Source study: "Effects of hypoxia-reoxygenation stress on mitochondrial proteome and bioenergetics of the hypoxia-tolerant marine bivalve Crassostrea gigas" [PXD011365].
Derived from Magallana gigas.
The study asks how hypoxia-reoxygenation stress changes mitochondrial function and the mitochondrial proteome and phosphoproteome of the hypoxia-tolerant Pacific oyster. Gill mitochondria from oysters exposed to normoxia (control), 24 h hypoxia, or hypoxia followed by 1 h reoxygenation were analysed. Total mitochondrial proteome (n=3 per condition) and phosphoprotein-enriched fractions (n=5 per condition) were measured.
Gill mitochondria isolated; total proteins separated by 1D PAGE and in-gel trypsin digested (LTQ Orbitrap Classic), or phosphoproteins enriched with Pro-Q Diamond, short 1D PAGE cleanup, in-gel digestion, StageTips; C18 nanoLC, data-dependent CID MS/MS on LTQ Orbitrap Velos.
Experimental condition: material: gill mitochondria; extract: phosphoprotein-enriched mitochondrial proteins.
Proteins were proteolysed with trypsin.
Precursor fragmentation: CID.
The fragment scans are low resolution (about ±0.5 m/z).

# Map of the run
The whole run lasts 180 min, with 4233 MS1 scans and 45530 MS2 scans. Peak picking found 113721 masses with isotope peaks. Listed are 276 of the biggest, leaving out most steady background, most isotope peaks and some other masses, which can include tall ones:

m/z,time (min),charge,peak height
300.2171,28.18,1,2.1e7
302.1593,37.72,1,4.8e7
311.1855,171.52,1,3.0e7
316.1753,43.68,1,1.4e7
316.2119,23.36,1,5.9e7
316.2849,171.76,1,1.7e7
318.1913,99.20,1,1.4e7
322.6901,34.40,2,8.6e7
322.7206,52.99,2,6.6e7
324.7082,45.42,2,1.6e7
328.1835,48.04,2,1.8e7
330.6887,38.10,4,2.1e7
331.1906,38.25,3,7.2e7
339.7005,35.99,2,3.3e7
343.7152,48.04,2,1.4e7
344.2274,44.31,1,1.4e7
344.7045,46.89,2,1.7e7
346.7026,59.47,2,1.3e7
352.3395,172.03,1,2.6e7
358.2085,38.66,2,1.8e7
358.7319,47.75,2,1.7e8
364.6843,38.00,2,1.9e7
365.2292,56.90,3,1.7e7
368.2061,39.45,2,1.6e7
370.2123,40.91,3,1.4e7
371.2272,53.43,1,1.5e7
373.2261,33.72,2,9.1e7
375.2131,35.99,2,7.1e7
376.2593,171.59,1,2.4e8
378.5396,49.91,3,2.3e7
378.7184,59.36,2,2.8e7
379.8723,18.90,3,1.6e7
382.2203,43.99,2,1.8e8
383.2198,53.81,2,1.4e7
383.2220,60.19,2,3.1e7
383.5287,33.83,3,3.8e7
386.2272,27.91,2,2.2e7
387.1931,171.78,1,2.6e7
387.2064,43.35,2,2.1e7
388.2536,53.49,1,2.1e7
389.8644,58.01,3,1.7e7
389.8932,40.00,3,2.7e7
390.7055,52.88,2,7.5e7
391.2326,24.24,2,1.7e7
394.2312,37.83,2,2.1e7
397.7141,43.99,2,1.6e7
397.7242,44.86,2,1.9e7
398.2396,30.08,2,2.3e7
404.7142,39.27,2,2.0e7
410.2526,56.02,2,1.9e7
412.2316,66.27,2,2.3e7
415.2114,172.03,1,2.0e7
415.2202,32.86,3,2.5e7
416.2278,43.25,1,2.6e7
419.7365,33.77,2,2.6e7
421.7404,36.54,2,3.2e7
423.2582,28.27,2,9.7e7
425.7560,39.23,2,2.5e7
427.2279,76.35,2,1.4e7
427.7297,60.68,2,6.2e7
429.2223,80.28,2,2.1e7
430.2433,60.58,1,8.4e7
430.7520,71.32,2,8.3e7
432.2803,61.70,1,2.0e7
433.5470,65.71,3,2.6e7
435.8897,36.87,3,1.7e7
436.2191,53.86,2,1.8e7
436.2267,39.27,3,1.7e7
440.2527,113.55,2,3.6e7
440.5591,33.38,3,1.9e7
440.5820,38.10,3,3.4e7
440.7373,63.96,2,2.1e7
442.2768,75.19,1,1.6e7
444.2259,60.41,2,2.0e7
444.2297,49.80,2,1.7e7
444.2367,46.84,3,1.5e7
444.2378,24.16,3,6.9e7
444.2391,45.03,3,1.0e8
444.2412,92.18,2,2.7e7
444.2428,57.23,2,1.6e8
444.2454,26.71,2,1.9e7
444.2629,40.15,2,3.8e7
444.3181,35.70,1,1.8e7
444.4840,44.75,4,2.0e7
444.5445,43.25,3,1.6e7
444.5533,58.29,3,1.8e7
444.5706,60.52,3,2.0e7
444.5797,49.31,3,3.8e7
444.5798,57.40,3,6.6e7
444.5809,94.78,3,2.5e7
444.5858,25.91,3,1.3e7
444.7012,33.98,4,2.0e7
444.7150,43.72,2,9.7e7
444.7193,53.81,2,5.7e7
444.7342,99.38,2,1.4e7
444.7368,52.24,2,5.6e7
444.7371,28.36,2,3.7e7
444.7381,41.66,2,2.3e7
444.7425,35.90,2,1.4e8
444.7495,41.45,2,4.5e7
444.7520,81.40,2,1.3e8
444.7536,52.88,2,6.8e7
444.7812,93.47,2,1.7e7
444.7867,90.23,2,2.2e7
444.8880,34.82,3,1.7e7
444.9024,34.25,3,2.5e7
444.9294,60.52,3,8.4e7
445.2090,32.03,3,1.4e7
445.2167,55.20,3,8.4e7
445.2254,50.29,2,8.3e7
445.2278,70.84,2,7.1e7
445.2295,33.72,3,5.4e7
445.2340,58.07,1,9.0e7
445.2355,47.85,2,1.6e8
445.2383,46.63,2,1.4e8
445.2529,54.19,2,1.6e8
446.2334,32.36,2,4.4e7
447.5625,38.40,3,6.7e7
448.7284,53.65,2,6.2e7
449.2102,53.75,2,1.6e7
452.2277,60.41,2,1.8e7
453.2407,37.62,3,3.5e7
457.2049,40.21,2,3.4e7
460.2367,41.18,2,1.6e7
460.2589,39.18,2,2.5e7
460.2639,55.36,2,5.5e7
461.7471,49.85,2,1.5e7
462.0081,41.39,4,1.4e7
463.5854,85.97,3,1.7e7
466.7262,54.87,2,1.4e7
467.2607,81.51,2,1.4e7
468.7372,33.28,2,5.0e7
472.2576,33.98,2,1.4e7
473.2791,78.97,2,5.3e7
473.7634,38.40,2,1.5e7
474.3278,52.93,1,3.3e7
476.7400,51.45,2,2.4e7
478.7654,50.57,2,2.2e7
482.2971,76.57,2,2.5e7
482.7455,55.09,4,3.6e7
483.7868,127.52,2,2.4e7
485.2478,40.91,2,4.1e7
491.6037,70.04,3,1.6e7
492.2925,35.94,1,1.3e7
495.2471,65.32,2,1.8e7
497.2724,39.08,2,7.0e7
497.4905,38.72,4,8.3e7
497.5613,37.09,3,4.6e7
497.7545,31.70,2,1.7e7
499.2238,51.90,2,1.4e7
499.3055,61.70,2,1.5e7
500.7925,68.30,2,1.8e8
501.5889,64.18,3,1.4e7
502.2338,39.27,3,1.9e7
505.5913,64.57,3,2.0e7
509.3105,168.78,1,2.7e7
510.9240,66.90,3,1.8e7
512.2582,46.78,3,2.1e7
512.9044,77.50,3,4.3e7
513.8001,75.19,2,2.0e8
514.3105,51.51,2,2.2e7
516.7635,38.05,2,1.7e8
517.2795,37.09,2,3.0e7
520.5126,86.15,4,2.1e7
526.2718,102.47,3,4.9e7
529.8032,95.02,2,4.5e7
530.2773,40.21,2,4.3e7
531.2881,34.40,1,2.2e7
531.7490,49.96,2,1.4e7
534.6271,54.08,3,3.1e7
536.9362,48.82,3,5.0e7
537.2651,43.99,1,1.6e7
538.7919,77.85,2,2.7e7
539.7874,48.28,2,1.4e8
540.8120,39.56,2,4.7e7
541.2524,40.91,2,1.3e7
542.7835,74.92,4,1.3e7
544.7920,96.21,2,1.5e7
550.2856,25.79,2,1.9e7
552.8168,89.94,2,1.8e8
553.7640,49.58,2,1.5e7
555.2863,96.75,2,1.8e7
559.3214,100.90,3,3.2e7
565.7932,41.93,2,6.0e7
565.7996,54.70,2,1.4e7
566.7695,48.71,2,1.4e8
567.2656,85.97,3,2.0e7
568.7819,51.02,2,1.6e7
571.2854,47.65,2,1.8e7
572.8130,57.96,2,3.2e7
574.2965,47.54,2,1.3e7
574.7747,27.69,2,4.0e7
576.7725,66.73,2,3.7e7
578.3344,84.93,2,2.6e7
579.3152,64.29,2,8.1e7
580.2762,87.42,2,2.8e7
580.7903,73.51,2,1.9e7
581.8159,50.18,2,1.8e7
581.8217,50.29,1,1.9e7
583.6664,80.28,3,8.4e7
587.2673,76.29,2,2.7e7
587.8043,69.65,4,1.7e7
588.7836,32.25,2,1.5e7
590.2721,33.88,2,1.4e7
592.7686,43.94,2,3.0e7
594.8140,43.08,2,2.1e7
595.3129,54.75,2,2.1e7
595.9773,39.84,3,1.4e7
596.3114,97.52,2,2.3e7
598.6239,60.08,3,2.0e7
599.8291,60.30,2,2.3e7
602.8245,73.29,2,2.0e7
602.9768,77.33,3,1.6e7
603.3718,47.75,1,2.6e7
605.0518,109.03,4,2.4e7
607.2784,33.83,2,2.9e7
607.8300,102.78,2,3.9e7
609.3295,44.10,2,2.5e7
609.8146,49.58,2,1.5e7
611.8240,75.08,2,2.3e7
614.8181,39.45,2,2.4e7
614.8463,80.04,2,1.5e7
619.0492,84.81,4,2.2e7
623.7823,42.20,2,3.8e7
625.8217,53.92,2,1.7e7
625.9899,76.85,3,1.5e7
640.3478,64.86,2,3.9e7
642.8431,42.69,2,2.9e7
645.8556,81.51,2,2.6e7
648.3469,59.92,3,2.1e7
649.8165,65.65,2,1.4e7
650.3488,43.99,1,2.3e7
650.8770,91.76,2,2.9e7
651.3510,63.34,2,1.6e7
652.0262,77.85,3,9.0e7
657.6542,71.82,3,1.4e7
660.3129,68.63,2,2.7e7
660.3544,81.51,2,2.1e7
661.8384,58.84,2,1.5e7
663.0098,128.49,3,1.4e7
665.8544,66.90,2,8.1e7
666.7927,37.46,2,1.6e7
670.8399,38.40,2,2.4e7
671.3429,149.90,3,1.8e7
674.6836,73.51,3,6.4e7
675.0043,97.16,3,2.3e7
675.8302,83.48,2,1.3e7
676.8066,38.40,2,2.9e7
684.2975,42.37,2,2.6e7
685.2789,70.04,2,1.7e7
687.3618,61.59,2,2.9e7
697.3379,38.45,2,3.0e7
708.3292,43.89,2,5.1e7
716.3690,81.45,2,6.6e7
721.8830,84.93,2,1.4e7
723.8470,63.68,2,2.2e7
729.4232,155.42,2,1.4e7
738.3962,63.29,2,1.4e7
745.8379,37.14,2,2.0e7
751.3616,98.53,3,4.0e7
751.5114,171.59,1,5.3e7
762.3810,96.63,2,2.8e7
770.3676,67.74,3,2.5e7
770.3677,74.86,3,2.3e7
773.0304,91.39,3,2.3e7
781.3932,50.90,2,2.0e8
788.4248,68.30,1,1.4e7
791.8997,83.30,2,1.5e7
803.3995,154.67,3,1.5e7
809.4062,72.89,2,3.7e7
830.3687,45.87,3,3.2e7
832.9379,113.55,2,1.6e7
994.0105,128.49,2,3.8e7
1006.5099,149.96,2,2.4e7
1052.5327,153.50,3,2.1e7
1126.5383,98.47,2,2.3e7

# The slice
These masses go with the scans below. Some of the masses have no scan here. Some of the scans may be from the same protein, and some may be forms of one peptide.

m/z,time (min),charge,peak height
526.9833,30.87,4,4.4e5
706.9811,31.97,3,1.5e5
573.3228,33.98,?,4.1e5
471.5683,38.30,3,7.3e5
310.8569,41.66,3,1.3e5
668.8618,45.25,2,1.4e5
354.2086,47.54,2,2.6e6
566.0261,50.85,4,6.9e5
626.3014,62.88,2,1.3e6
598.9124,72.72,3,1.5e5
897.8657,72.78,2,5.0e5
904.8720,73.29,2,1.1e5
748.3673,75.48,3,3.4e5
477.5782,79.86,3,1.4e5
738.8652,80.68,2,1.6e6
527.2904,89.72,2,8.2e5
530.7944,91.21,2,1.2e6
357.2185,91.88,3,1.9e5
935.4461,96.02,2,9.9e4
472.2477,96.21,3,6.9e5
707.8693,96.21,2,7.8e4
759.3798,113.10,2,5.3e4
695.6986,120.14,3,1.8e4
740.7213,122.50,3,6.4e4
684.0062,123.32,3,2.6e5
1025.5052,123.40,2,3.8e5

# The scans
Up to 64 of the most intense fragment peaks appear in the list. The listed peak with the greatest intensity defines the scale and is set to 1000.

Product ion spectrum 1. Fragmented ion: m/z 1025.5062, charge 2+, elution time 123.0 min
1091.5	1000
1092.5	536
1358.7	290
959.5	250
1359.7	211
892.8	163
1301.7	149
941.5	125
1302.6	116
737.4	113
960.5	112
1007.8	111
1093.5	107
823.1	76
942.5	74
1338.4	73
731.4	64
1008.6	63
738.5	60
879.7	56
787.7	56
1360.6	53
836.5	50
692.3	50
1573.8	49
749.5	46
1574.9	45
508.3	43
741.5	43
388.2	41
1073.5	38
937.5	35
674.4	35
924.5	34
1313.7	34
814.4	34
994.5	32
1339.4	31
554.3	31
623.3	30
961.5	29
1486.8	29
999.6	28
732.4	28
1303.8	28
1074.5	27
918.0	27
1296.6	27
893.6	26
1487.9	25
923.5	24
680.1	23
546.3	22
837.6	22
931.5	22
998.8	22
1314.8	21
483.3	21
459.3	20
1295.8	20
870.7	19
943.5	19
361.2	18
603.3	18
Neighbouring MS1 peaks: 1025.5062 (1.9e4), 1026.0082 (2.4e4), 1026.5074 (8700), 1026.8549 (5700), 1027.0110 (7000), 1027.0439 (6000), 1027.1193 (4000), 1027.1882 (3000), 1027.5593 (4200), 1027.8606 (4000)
Interpreted peaks:
361.2,y2 +WR
508.3,y3 +F
623.3,y4 +D
737.4,y5 +N
836.5,y6 +V
937.5,y7 +T
994.5,y8 +G
1091.5,y9 +P
1301.7,y11 +PL
1358.7,y12 +G
1486.8,y13 +Q
1573.8,y14 +S
823.1,y15^2 +A
692.3,b6
749.5,b7 +G
959.5,b9 +PL
1313.7,b13
1073.5,y9-H2O
388.2,b3-H2O
459.3,b4-H2O
674.4,b6-H2O
731.4,b7-H2O
941.5,b9-H2O
1295.8,b13-H2O
1296.6,b13-NH3
931.5,a9
738.5,y5 isotope
837.6,y6 isotope
960.5,b9 isotope
1092.5,y9 isotope
1302.6,y11 isotope
1314.8,b13 isotope
1359.7,y12 isotope
1487.9,y13 isotope
1574.9,y14 isotope
Possible identities:
#1 EYIASQGPLPGTVNDFWR | high, 99%
Protein: protein-tyrosine-phosphatase (A0A8W8J8L1, Magallana gigas)

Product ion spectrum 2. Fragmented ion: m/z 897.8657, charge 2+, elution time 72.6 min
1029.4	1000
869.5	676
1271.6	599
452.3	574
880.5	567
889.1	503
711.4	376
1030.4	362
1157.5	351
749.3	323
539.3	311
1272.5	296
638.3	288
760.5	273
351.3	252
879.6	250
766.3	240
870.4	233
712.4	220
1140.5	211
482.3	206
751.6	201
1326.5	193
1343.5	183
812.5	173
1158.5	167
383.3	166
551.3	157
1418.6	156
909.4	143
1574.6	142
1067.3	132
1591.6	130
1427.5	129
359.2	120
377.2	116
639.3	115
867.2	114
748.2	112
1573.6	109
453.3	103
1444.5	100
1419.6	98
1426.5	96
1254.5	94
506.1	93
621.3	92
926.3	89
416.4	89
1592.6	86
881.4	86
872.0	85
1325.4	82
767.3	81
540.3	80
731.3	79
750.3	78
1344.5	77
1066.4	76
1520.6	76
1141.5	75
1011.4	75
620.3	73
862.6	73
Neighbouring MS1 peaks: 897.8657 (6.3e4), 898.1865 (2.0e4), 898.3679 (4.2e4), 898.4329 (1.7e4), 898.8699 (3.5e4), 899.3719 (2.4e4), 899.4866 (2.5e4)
Interpreted peaks:
351.3,y3 +FGK
452.3,y4 +T
551.3,y5 +V
711.4,y6 +C(cam)
812.5,y7 +T
869.5,y8 +G
1029.4,y9 +C(cam)
1157.5,y10 +Q
1271.6,y11 +N
1418.6,y12 +F
760.5,y13^2 +T
377.2,b3 +C(cam)DT
638.3,b5 +FN
766.3,b6 +Q
926.3,b7 +C(cam)
1343.5,b11
1444.5,b12 +T
1591.6,b13 +F
1011.4,y9-H2O
1140.5,y10-NH3
359.2,b3-H2O
506.1,b4-H2O
620.3,b5-H2O
621.3,b5-NH3
748.2,b6-H2O
749.3,b6-NH3
909.4,b7-NH3
1066.4,b9-H2O
1067.3,b9-NH3
1325.4,b11-H2O
1326.5,b11-NH3
1426.5,b12-H2O
1427.5,b12-NH3
1573.6,b13-H2O
1574.6,b13-NH3
889.1,precursor-H2O^2
453.3,y4 isotope
639.3,b5 isotope
712.4,y6 isotope
750.3,b6-NH3 isotope
767.3,b6 isotope
870.4,y8 isotope
1030.4,y9 isotope
1141.5,y10-NH3 isotope
1158.5,y10 isotope
1272.5,y11 isotope
1344.5,b11 isotope
1419.6,y12 isotope
1592.6,b13 isotope
Possible identities:
#1 C(cam)DTFNQC(cam)GTC(cam)VTFGK | high, 99%
Protein: cathepsin X (A0A8W8K2C9, Magallana gigas)

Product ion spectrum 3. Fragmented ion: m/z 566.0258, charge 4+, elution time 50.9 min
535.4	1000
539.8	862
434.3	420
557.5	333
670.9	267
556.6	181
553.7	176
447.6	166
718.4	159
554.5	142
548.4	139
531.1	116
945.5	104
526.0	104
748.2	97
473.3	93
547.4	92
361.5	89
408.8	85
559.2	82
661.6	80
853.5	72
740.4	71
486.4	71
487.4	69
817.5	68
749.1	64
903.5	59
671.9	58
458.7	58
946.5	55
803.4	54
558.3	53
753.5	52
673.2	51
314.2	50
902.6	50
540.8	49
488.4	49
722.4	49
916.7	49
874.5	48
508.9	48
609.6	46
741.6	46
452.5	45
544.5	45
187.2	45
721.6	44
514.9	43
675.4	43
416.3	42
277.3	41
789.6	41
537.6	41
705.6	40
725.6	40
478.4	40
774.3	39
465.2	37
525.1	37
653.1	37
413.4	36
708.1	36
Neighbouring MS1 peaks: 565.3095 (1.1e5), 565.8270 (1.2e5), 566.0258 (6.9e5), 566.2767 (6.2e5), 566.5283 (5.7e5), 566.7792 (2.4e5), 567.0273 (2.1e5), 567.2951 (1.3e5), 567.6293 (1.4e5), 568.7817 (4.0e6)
Interpreted peaks: none
Possible identities: none found

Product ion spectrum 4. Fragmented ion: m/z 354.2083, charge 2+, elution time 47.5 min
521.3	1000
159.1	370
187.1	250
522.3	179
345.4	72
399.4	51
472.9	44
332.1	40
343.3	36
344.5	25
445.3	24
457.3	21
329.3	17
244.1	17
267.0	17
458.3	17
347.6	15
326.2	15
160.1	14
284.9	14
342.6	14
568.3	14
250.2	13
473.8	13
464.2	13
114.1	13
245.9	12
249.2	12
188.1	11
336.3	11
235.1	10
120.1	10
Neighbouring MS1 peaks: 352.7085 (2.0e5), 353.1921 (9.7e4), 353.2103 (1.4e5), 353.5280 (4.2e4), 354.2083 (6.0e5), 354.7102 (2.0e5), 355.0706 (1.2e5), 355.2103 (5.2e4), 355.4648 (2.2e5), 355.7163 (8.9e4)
Interpreted peaks: none
Possible identities: unidentified

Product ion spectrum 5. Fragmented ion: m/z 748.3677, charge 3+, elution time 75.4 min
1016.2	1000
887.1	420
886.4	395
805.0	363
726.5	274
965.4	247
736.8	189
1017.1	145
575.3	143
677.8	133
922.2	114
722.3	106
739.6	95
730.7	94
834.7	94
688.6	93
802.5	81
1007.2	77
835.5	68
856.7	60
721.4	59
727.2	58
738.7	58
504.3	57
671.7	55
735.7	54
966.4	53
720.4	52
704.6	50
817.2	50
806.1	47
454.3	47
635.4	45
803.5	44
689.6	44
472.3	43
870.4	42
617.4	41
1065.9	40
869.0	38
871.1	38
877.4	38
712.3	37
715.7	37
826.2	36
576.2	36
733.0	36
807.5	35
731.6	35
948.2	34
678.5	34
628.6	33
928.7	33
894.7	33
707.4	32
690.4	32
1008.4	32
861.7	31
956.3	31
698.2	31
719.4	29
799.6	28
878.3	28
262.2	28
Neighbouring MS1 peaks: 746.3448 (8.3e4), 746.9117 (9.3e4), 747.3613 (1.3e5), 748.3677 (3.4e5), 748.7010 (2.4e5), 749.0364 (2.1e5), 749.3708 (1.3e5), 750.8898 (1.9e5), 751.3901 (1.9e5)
Interpreted peaks:
262.2,y2 +SR
504.3,y4 +IE
575.3,y5 +A
688.6,y6 +L
802.5,y7 +N
805.0,y15^2
886.4,y16^2 +Y
922.2,y17^2 +A
1016.2,y19^2 +TS
677.8,y19^3
472.3,b5
635.4,b6 +Y
807.5,b8 +N(deam)G
721.4,b14^2
834.7,b16^2 +NL
870.4,b17^2 +A
722.3,a7
965.4,y8 or y18^2
576.2,y5 isotope
689.6,y6 isotope
803.5,y7 isotope
Possible identities:
#1 IVTSAYN(deam)GGKGNDYNLAIESR | low, 55%
#2 IVTSAYNGGKGNDYN(deam)LAIESR | very low, 30%
#3 IVTSAYNGGKGN(deam)DYNLAIESR | very low, 10%
The doubt is over which residue is modified.
Protein: cathepsin X (A0A8W8K2C9, Magallana gigas)

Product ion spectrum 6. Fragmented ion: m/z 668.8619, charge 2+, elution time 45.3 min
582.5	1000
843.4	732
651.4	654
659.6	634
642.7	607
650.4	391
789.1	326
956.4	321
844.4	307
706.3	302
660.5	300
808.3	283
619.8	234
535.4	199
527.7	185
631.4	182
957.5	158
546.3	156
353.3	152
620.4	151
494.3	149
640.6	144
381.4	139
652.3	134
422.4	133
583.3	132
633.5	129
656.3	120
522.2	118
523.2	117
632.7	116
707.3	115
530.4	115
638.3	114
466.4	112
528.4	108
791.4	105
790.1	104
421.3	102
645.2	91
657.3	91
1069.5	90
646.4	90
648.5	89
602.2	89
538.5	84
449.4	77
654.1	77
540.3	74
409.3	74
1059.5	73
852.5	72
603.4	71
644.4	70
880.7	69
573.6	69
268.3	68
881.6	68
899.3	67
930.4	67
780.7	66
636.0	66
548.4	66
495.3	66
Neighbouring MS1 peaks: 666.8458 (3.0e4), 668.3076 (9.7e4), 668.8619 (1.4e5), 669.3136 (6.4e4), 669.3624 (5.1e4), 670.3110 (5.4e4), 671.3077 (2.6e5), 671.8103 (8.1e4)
Interpreted peaks:
546.3,y6
706.3,y7 +C(cam)
843.4,y8 +H
422.4,y8^2
956.4,y9 +I
1069.5,y10 +L
535.4,y10^2
640.6,y12^2 +PL
268.3,b3 +GPL
494.3,b5 +LI
631.4,b6 +H
791.4,b7 +C(cam)
353.3,a4
466.4,a5
659.6,precursor-H2O^2
495.3,b5 isotope
707.3,y7 isotope
844.4,y8 isotope
957.5,y9 isotope
Possible identities:
#1 GPLLIHC(cam)SAGVGR | high, 99%
Protein: protein-tyrosine-phosphatase (A0A8W8J8L1, Magallana gigas)

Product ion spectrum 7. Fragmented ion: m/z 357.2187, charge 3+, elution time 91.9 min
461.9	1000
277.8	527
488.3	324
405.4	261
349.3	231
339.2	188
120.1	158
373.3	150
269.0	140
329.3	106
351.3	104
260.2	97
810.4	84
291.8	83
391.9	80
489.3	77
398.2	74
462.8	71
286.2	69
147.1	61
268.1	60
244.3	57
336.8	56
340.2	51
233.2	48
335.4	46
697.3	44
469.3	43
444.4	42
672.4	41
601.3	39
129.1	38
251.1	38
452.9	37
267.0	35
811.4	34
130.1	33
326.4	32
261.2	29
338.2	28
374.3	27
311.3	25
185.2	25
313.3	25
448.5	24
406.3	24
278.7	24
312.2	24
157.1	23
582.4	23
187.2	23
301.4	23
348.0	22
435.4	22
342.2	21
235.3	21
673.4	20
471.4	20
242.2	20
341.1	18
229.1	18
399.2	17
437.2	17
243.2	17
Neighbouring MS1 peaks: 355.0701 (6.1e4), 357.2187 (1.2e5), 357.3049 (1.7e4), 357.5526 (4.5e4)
Interpreted peaks: none
Possible identities: unidentified

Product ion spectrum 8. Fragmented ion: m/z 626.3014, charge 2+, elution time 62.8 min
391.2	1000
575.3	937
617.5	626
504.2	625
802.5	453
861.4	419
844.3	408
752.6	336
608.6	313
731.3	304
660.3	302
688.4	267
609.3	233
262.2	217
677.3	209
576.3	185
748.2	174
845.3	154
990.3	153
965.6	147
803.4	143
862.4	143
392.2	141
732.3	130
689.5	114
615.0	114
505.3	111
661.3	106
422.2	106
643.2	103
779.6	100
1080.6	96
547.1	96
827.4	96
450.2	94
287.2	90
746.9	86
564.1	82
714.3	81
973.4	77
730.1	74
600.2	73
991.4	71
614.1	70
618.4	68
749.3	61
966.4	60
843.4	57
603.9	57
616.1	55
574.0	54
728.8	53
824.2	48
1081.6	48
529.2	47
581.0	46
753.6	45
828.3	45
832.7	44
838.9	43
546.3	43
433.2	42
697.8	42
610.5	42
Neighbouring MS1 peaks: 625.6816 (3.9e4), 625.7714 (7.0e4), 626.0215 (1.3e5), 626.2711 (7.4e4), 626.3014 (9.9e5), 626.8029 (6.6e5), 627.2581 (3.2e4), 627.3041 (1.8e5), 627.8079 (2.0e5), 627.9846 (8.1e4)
Interpreted peaks:
262.2,y2 +SR
391.2,y3 +E
504.2,y4 +I
575.3,y5 +A
688.4,y6 +L
802.5,y7 +N
965.6,y8 +Y
1080.6,y9 +D
287.2,b3 +GND
450.2,b4 +Y
564.1,b5 +N
677.3,b6 +L
748.2,b7 +A
861.4,b8 +I
990.3,b9 +E
433.2,b4-NH3
546.3,b5-H2O
547.1,b5-NH3
660.3,b6-NH3
731.3,b7-NH3
843.4,b8-H2O
844.3,b8-NH3
973.4,b9-NH3
422.2,a4
617.5,precursor-H2O^2
392.2,y3 isotope
505.3,y4 isotope
576.3,y5 isotope
661.3,b6-NH3 isotope
689.5,y6 isotope
732.3,b7-NH3 isotope
749.3,b7 isotope
803.4,y7 isotope
845.3,b8-NH3 isotope
862.4,b8 isotope
966.4,y8 isotope
991.4,b9 isotope
1081.6,y9 isotope
Possible identities:
#1 GNDYNLAIESR | high, 99%
Protein: cathepsin X (A0A8W8K2C9, Magallana gigas)

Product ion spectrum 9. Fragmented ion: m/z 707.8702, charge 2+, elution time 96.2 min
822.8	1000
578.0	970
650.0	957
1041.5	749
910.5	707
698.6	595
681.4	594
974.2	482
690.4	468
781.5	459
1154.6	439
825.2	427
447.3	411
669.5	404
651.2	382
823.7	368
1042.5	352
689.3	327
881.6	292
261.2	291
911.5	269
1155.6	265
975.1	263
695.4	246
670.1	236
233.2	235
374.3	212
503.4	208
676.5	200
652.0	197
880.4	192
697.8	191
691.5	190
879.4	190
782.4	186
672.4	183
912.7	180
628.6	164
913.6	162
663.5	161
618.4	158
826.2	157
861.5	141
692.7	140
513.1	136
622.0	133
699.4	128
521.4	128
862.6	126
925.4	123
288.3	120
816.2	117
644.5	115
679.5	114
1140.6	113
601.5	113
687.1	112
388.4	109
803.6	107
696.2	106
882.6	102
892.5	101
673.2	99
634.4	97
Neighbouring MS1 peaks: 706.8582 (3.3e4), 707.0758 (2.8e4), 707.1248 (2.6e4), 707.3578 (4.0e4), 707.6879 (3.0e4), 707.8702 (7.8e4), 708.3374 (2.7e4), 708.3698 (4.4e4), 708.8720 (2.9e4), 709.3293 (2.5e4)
Interpreted peaks:
388.4,y3 +IKK
503.4,y4 +D
618.4,y5 +D
781.5,y6 +Y
910.5,y7 +E
1041.5,y8 +M
521.4,y8^2
1154.6,y9 +L
578.0,y9^2
261.2,b2 +LF
374.3,b3 +L
634.4,b5 +ME
1140.6,b9
892.5,y7-H2O
233.2,a2
698.6,precursor-H2O^2
782.4,y6 isotope
911.5,y7 isotope
1042.5,y8 isotope
1155.6,y9 isotope
Possible identities:
#1 LFLMEYDDIKK | high, 99%
Protein: protein-tyrosine-phosphatase (A0A8W8J8L1, Magallana gigas)

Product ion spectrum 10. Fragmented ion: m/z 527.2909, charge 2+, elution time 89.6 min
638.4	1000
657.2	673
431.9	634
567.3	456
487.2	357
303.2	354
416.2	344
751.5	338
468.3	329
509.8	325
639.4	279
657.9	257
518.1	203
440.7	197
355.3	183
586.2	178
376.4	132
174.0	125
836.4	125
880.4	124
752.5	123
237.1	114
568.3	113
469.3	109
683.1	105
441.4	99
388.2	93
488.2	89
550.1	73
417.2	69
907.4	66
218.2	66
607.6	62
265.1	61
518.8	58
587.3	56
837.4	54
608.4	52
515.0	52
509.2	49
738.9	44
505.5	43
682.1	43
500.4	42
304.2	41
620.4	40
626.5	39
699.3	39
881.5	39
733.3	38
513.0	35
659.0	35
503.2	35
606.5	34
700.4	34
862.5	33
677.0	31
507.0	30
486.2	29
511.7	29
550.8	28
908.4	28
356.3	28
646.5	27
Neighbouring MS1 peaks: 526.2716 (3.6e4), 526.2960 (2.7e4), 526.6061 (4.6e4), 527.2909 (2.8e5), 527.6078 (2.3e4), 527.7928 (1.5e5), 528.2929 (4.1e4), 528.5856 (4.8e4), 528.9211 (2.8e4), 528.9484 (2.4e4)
Interpreted peaks:
218.2,y2 +AK
355.3,y3 +H
468.3,y4 +L
567.3,y5 +V
638.4,y6 +A
751.5,y7 +I
376.4,y7^2
880.4,y8 +E
440.7,y8^2
174.0,b1 +(ac)-M
303.2,b2 +E
416.2,b3 +I
487.2,b4 +A
586.2,b5 +V
699.3,b6 +L
836.4,b7 +H
907.4,b8 +A
620.4,y6-H2O
862.5,y8-H2O
388.2,a3
356.3,y3 isotope
417.2,b3 isotope
469.3,y4 isotope
488.2,b4 isotope
568.3,y5 isotope
587.3,b5 isotope
639.4,y6 isotope
752.5,y7 isotope
837.4,b7 isotope
881.5,y8 isotope
908.4,b8 isotope
Possible identities:
#1 (ac)-MEIAVLHAK | high, 99%
Protein: Ubiquitin-like domain-containing protein (A0A8W8LZ74, Magallana gigas)

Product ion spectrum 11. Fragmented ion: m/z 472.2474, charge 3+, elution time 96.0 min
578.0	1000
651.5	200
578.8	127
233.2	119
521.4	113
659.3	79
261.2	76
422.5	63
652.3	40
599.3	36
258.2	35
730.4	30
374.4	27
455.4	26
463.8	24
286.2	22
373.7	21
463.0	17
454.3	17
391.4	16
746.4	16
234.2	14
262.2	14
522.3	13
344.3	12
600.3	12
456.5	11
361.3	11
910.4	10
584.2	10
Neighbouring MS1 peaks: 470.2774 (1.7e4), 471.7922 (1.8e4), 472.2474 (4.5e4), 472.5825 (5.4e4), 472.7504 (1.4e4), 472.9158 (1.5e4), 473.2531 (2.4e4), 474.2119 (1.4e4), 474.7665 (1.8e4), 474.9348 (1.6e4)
The same neutral mass as scan 9, in a different charge state and at about the same time. Shared peaks include scan 9's b2, b3, y7, y8^2 and y9^2.
Interpreted peaks:
910.4,y7
521.4,y8^2 +M
578.0,y9^2 +L
651.5,y10^2 +F
261.2,b2 +LF
374.4,b3 +L
258.2,y2-NH3
233.2,a2
Possible identities:
#1 LFLMEYDDIKK | high, 99%
Protein: protein-tyrosine-phosphatase (A0A8W8J8L1, Magallana gigas)

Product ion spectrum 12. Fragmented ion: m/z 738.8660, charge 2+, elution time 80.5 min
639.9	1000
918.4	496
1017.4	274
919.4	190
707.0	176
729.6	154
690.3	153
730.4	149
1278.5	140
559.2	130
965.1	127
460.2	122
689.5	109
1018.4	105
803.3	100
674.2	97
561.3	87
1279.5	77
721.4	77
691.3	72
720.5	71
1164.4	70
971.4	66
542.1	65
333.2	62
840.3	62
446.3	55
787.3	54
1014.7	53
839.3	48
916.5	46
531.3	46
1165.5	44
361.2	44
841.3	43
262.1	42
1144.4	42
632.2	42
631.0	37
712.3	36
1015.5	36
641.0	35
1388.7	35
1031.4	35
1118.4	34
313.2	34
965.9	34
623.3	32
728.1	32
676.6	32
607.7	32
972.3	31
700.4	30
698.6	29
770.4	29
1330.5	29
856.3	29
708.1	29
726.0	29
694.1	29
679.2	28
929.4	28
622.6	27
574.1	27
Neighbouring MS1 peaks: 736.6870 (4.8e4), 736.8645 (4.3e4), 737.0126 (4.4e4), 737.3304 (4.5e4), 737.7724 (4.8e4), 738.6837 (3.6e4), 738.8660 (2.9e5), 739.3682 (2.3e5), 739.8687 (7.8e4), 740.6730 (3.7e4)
Interpreted peaks:
333.2,y3 +GEK
446.3,y4 +L
561.3,y5 +D
690.3,y6 +E
803.3,y7 +I
918.4,y8 +D
1017.4,y9 +V
1164.4,y10 +M(ox)
1278.5,y11 +N
639.9,y11^2
689.5,y12^2 +V
313.2,b3 +VVN
460.2,b4 +M(ox)
559.2,b5 +V
674.2,b6 +D
787.3,b7 +I
916.5,b8 +E
1031.4,b9 +D
1144.4,b10 +L
1330.5,b12 +GE
542.1,b5-NH3
770.4,b7-NH3
531.3,a5
729.6,precursor-H2O^2
691.3,y6 isotope
919.4,y8 isotope
1018.4,y9 isotope
1165.5,y10 isotope
1279.5,y11 isotope
Possible identities:
#1 VVNM(ox)VDIEDLGEK | high, 99%
Protein: CDGSH iron-sulfur domain-containing protein 2 homologue (CGI_10021849, K1RGS5, Magallana gigas)

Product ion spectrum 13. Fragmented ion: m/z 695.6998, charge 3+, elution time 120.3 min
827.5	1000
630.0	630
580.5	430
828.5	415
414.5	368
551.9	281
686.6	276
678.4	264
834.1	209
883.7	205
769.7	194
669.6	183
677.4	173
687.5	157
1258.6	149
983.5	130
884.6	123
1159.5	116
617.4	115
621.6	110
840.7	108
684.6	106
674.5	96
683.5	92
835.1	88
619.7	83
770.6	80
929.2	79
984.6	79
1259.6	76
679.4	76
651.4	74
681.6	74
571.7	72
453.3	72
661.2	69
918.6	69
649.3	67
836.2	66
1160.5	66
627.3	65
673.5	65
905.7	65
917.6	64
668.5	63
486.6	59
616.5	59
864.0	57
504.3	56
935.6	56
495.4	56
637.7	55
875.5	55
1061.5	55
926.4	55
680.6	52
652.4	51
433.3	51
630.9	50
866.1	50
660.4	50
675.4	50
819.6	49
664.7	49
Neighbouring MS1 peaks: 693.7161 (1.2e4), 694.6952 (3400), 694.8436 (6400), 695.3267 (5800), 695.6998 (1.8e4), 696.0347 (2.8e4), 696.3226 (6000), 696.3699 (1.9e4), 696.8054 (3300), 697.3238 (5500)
Interpreted peaks: none
Possible identities: unidentified

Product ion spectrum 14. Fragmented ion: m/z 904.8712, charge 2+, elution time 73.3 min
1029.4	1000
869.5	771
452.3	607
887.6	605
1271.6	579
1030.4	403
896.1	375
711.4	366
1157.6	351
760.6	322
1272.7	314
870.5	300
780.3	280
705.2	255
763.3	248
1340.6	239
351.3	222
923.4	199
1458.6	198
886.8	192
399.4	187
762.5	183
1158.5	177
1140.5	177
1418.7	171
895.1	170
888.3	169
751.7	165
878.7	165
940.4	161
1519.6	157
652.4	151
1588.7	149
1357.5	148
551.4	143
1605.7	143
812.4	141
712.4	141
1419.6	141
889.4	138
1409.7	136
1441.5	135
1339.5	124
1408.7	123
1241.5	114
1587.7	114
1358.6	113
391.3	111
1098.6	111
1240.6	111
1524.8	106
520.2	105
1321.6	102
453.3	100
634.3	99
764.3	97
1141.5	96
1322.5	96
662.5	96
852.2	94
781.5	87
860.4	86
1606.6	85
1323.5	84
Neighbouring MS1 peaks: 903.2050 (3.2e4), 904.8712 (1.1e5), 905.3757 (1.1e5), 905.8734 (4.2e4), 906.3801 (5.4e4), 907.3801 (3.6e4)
Interpreted peaks: none
Possible identities: unassigned

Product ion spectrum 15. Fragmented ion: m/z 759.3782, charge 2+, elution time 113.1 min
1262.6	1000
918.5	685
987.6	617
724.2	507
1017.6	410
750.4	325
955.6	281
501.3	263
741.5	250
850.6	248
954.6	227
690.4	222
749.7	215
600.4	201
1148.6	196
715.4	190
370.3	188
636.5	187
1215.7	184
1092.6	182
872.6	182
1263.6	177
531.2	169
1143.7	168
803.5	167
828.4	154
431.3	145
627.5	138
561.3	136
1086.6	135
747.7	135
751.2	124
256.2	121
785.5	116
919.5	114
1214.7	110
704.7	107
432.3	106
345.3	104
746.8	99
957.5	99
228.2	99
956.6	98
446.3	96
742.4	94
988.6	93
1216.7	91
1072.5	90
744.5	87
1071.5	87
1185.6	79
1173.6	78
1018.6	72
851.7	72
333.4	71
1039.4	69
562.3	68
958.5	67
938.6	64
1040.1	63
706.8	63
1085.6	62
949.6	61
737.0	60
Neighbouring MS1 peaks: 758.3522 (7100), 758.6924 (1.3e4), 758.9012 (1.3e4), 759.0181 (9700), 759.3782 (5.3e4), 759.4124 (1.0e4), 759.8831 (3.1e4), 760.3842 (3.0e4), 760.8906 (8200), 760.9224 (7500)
Relative to scan 12, the neutral mass is about 41.02 Da heavier. The peaks in common include that scan's y3, y4, y5, y6, y7, y8 and y9. Moved by the same mass: scan 12's b4 to 501.3, b5 to 600.4, b6 to 715.4, b7 to 828.4, b8 to 957.5.
Interpreted peaks:
333.4,y3 +GEK
446.3,y4 +L
561.3,y5 +D
690.4,y6 +E
803.5,y7 +I
918.5,y8 +D
1017.6,y9 +V
1148.6,y10 +M
1262.6,y11 +N
256.2,b2 +(cam)-VV
370.3,b3 +N
501.3,b4 +M
600.4,b5 +V
715.4,b6 +D
828.4,b7 +I
957.5,b8 +E
1072.5,b9 +D
1185.6,b10 +L
228.2,a2
1214.7,a11
750.4,precursor-H2O^2
562.3,y5 isotope
919.5,y8 isotope
958.5,b8 isotope
1018.6,y9 isotope
1263.6,y11 isotope
Possible identities:
#1 (cam)-VVNMVDIEDLGEK | medium, 70%
Protein: CDGSH iron-sulfur domain-containing protein 2 homologue (CGI_10021849, K1RGS5, Magallana gigas), if the peptide is right

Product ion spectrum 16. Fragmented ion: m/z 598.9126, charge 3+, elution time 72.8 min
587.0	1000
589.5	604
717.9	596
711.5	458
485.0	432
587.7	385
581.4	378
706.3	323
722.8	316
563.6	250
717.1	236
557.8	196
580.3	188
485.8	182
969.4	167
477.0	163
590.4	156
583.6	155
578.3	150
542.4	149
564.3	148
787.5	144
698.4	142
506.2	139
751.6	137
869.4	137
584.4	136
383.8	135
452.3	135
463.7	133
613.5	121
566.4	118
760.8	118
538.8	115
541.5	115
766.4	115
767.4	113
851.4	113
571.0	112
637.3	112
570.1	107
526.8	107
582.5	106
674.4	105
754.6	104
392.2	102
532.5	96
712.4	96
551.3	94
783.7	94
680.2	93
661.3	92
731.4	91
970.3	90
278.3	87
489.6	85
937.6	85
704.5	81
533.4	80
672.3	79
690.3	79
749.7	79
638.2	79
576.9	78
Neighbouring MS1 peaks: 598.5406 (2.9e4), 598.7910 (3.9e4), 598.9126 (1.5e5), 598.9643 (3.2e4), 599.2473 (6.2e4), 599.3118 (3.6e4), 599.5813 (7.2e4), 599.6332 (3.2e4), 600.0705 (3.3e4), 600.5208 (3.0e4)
The same neutral mass as scan 2, in a different charge state and at about the same time. The peaks in common include that scan's b6, y4, y5, y6 and y8.
Interpreted peaks:
452.3,y4
551.3,y5 +V
711.5,y6 +C(cam)
869.4,y8 +GT
766.4,b6
463.7,b7^2 +C(cam)
672.3,b11^2
722.8,b12^2 +T
506.2,b4-H2O or y9-H2O^2
712.4,y6 isotope
Possible identities:
#1 C(cam)DTFNQC(cam)GTC(cam)VTFGK | fairly high, 90%
Protein: cathepsin X (A0A8W8K2C9, Magallana gigas)

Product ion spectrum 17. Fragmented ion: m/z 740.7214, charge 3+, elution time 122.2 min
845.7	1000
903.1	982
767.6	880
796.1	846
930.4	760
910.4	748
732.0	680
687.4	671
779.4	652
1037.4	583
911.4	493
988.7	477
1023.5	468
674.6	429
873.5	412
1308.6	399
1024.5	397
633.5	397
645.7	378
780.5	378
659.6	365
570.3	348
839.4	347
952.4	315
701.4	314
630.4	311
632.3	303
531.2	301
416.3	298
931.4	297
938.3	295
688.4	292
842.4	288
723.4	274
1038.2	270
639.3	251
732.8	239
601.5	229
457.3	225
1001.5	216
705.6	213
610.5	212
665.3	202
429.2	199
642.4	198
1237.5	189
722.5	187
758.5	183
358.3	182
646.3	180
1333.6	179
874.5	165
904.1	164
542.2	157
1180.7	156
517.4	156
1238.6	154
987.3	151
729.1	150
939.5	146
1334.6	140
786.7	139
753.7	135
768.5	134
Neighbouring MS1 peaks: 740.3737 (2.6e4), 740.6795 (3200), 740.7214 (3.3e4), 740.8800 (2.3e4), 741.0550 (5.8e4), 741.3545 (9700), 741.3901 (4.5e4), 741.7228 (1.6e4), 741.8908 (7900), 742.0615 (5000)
Interpreted peaks:
416.3,y4
531.2,y5 +D
630.4,y6 +V
687.4,y7 +G
873.5,y8 +W
930.4,y9 +G
1001.5,y10 +A
988.7,y19^2
659.6,y19^3
570.3,b5
517.4,b9^2
610.5,b11^2 +SV
645.7,b12^2 +A
674.6,b13^2 +G
767.6,b14^2 +W
796.1,b15^2 +G
845.7,b16^2 +V
903.1,b17^2 +D
987.3,b19^2 +PA
1037.4,b20^2 +T
601.5,b11-H2O^2
758.5,b14-H2O^2
688.4,y7 isotope
874.5,y8 isotope
931.4,y9 isotope
Possible identities:
#1 MLPEVNHIVSVAGWGVDPATK | high, 99%
Protein: cathepsin X (A0A8W8K2C9, Magallana gigas)

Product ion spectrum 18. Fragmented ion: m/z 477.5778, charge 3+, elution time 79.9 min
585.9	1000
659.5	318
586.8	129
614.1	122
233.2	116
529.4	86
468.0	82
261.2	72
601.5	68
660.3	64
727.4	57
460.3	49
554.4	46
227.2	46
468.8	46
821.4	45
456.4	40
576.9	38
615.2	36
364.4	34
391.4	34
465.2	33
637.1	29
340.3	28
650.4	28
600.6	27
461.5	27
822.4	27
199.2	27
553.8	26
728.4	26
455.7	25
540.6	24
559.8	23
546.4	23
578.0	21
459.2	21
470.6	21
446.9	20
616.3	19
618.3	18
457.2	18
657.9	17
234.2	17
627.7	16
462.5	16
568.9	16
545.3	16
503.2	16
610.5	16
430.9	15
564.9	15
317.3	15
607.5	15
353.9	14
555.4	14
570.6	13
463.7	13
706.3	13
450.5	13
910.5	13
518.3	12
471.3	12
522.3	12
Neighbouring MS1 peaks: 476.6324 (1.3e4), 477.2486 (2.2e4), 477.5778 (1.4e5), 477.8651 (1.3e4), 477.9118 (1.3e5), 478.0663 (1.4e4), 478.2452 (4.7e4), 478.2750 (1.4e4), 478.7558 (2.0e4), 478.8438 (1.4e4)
Relative to scan 11, this peptide measures about 15.99 Da heavier. Shifted by that mass, divided by the ion's charge: that scan's y8^2 to 529.4, y9^2 to 585.9, y10^2 to 659.5.
Interpreted peaks:
391.4,y6^2
529.4,y8^2 +M(ox)E
585.9,y9^2 +L
659.5,y10^2 +F
233.2,a2
Possible identities:
#1 LFLM(ox)EYDDIKK | high, 99%
Protein: protein-tyrosine-phosphatase (A0A8W8J8L1, Magallana gigas)

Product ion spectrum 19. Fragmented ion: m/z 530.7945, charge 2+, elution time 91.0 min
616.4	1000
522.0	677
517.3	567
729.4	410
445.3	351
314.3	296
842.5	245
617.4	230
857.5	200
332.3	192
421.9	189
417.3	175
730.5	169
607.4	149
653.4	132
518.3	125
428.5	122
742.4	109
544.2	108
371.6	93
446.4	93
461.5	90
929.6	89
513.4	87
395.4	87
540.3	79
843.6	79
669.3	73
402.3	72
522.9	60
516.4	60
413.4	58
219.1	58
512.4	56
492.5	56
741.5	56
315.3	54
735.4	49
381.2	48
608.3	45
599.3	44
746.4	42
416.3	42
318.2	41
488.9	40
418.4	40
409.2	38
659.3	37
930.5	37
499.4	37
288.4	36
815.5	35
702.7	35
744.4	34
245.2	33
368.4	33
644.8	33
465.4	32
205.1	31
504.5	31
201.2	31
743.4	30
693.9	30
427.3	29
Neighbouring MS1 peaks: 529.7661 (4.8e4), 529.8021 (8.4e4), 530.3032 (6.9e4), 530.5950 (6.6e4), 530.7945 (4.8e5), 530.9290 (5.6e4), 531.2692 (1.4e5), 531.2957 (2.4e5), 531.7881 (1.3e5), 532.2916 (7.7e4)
Interpreted peaks:
402.3,y3 +NLR
517.3,y4 +D
616.4,y5 +V
729.4,y6 +L
842.5,y7 +L
421.9,y7^2
929.6,y8 +S
219.1,b2 +MS
332.3,b3 +L
445.3,b4 +L
544.2,b5 +V
659.3,b6 +D
599.3,y5-NH3
201.2,b2-H2O
314.3,b3-H2O
427.3,b4-H2O
417.3,a4
516.4,a5
522.0,precursor-H2O^2
446.4,b4 isotope
518.3,y4 isotope
617.4,y5 isotope
730.5,y6 isotope
843.6,y7 isotope
930.5,y8 isotope
Possible identities:
#1 MSLLVDNLR | high, 99%
Protein: a variant or close relative of protein-tyrosine-phosphatase (A0A8W8J8L1, Magallana gigas)

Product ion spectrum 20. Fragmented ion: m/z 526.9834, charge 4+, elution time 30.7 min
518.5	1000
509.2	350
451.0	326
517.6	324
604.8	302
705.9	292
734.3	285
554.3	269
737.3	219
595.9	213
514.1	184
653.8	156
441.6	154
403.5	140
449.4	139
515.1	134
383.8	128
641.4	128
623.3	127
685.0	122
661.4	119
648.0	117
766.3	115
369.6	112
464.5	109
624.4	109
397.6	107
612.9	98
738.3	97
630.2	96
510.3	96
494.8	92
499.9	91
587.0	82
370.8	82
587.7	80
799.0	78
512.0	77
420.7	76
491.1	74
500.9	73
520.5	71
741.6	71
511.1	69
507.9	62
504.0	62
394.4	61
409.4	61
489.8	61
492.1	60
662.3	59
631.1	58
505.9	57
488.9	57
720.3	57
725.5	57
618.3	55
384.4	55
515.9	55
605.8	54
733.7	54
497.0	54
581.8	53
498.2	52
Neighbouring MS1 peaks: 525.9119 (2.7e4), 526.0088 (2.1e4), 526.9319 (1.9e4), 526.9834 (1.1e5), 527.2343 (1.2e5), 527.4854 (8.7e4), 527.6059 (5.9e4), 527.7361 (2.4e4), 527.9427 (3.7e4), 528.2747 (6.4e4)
Interpreted peaks:
509.2,y4
623.3,y5 +N
737.3,y6 +N
766.3,b7
383.8,b7^2
554.3,b10^2 +PDE
604.8,b11^2 +T
685.0,b12^2 +C(cam)
720.3,y6-NH3
595.9,b11-H2O^2
510.3,y4 isotope
738.3,y6 isotope
Possible identities:
#1 YAHSHGIPDETC(cam)NNYQAK | high, 99%
Protein: cathepsin X (A0A8W8K2C9, Magallana gigas)

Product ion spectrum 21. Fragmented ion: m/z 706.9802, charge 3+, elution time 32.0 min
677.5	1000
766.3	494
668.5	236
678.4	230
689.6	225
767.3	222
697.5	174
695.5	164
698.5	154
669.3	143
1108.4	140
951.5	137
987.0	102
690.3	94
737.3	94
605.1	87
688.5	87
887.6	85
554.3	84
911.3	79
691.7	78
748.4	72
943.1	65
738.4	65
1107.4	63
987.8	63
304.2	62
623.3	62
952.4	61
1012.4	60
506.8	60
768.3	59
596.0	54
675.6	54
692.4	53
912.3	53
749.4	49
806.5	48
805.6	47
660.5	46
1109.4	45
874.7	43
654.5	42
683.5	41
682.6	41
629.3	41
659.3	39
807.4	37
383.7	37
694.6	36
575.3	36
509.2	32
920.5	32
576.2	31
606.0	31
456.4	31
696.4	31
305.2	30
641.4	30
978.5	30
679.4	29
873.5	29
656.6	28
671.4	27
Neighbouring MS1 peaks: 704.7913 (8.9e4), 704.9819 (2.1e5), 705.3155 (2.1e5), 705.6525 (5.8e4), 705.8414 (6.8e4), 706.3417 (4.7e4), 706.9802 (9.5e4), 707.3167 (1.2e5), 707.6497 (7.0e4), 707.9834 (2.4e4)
Against scan 20, the neutral mass is about 14.01 Da heavier. Recurring here: that scan's b7, b11^2, y4, y5 and y6.
Interpreted peaks:
509.2,y4
623.3,y5 +N
737.3,y6 +N
911.3,y7 +C(pam)
1012.4,y8 +T
677.5,y11^2 +PDE
766.3,b7
1107.4,b10 +PDE
605.1,b11^2 +T
887.6,b15^2
951.5,b16^2 +Q
987.0,b17^2 +A
668.5,y11-H2O^2
554.3,b10^2 or y14^3
767.3,b7 isotope
912.3,y7 isotope
Possible identities:
#1 YAHSHGIPDETC(pam)NNYQAK | fairly high, 90%
Protein: cathepsin X (A0A8W8K2C9, Magallana gigas)

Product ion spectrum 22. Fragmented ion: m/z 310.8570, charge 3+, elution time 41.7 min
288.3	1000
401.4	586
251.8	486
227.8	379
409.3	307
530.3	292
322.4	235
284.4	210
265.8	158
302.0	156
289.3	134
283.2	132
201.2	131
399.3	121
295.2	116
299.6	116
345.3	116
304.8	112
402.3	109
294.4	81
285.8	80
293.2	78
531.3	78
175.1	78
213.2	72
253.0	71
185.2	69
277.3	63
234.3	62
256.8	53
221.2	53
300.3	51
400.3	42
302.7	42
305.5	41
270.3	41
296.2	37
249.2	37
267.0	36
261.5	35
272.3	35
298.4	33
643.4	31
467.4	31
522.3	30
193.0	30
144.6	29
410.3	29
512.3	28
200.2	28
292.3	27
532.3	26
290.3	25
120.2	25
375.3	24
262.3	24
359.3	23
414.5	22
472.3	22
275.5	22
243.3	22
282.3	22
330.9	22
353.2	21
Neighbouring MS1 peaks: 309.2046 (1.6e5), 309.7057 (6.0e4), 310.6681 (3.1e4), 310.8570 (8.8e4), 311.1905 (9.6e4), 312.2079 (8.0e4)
Interpreted peaks:
175.1,y1 +R
288.3,y2 +I
401.4,y3 +L
201.2,y3^2
409.3,y6^2 +REM
399.3,b3 +LRE
530.3,b4 +M
265.8,b4^2
643.4,b5 +L
322.4,b5^2 or y5-H2O^2
402.3,y3 isotope
531.3,b4 isotope
Possible identities:
#1 LREMLIR | fairly high, 85%

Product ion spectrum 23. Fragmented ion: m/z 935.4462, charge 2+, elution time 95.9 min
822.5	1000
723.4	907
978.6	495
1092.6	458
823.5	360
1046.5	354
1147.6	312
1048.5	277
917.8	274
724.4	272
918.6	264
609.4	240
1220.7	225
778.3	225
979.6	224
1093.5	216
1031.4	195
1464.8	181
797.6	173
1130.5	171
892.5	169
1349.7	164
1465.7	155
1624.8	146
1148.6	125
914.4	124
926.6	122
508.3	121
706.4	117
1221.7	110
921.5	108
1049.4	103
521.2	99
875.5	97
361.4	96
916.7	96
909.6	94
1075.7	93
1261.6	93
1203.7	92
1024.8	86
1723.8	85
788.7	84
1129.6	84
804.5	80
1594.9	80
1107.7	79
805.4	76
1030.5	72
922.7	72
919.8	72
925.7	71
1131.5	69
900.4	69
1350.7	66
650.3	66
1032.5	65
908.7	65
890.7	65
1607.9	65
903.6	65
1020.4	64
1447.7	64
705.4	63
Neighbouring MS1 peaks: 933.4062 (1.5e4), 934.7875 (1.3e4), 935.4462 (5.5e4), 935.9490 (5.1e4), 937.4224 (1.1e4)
Interpreted peaks:
361.4,y3 +DVK
508.3,y4 +F
609.4,y5 +T
723.4,y6 +N
822.5,y7 +V
921.5,y8 +V
978.6,y9 +G
1092.6,y10 +N
1220.7,y11 +Q
1349.7,y12 +E
1464.8,y13 +D
797.6,y14^2 +E
521.2,b4
650.3,b5 +E
778.3,b6 +Q
892.5,b7 +N
1048.5,b9 +GV
1147.6,b10 +V
1261.6,b11 +N
1624.8,b14 +TFD
1723.8,b15 +V
705.4,y6-H2O
706.4,y6-NH3
804.5,y7-H2O
903.6,y8-H2O
1075.7,y10-NH3
1203.7,y11-NH3
1447.7,y13-NH3
875.5,b7-NH3
1030.5,b9-H2O
1031.4,b9-NH3
1129.6,b10-H2O
1130.5,b10-NH3
1020.4,a9
926.6,precursor-H2O^2
724.4,y6 isotope
823.5,y7 isotope
922.7,y8 isotope
979.6,y9 isotope
1032.5,b9-NH3 isotope
1049.4,b9 isotope
1093.5,y10 isotope
1131.5,b10-NH3 isotope
1148.6,b10 isotope
1221.7,y11 isotope
1350.7,y12 isotope
1465.7,y13 isotope
Possible identities:
#1 YLEDEQNGVVNTFDVK | high, 99%
Protein: Amino acid transporter (A0A8W8MCM7, Magallana gigas)

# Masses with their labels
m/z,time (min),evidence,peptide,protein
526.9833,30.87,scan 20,YAHSHGIPDETC(cam)NNYQAK,cathepsin X (A0A8W8K2C9)
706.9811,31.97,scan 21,YAHSHGIPDETC(pam)NNYQAK,cathepsin X (A0A8W8K2C9)
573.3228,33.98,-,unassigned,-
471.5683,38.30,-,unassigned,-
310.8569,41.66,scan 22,LREMLIR,-
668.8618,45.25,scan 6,GPLLIHC(cam)SAGVGR,protein-tyrosine-phosphatase (A0A8W8J8L1)
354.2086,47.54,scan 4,unassigned,-
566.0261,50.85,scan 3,unassigned,-
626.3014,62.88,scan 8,GNDYNLAIESR,cathepsin X (A0A8W8K2C9)
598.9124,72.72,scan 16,C(cam)DTFNQC(cam)GTC(cam)VTFGK,cathepsin X (A0A8W8K2C9)
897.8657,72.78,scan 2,C(cam)DTFNQC(cam)GTC(cam)VTFGK,cathepsin X (A0A8W8K2C9)
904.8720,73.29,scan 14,unassigned,-
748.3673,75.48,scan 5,IVTSAYN(deam)GGKGNDYNLAIESR (site uncertain),cathepsin X (A0A8W8K2C9)
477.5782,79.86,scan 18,LFLM(ox)EYDDIKK,protein-tyrosine-phosphatase (A0A8W8J8L1)
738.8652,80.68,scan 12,VVNM(ox)VDIEDLGEK,CDGSH iron-sulfur domain-containing protein 2 homologue (K1RGS5)
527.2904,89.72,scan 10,(ac)-MEIAVLHAK,Ubiquitin-like domain-containing protein (A0A8W8LZ74)
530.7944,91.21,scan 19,MSLLVDNLR,a variant or close relative of protein-tyrosine-phosphatase (A0A8W8J8L1)
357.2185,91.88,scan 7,unassigned,-
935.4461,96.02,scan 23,YLEDEQNGVVNTFDVK,Amino acid transporter (A0A8W8MCM7)
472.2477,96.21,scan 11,LFLMEYDDIKK,protein-tyrosine-phosphatase (A0A8W8J8L1)
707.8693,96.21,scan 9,LFLMEYDDIKK,protein-tyrosine-phosphatase (A0A8W8J8L1)
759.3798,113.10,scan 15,(cam)-VVNMVDIEDLGEK (uncertain),"CDGSH iron-sulfur domain-containing protein 2 homologue (K1RGS5), if the peptide is right"
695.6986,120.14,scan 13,unassigned,-
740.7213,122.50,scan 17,MLPEVNHIVSVAGWGVDPATK,cathepsin X (A0A8W8K2C9)
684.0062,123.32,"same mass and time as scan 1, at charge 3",EYIASQGPLPGTVNDFWR,protein-tyrosine-phosphatase (A0A8W8J8L1)
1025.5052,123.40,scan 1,EYIASQGPLPGTVNDFWR,protein-tyrosine-phosphatase (A0A8W8J8L1)

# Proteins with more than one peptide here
- Scans 1, 6, 9, 11, 18 and 19: 4 peptides of protein-tyrosine-phosphatase (A0A8W8J8L1, Magallana gigas) or of its close relatives.
- Scans 2, 5, 8, 16, 17, 20 and 21: 5 peptides of cathepsin X (A0A8W8K2C9, Magallana gigas). These scans cover residues 641-658, 662-676, 733-753 and 775-795 of its 807 residues.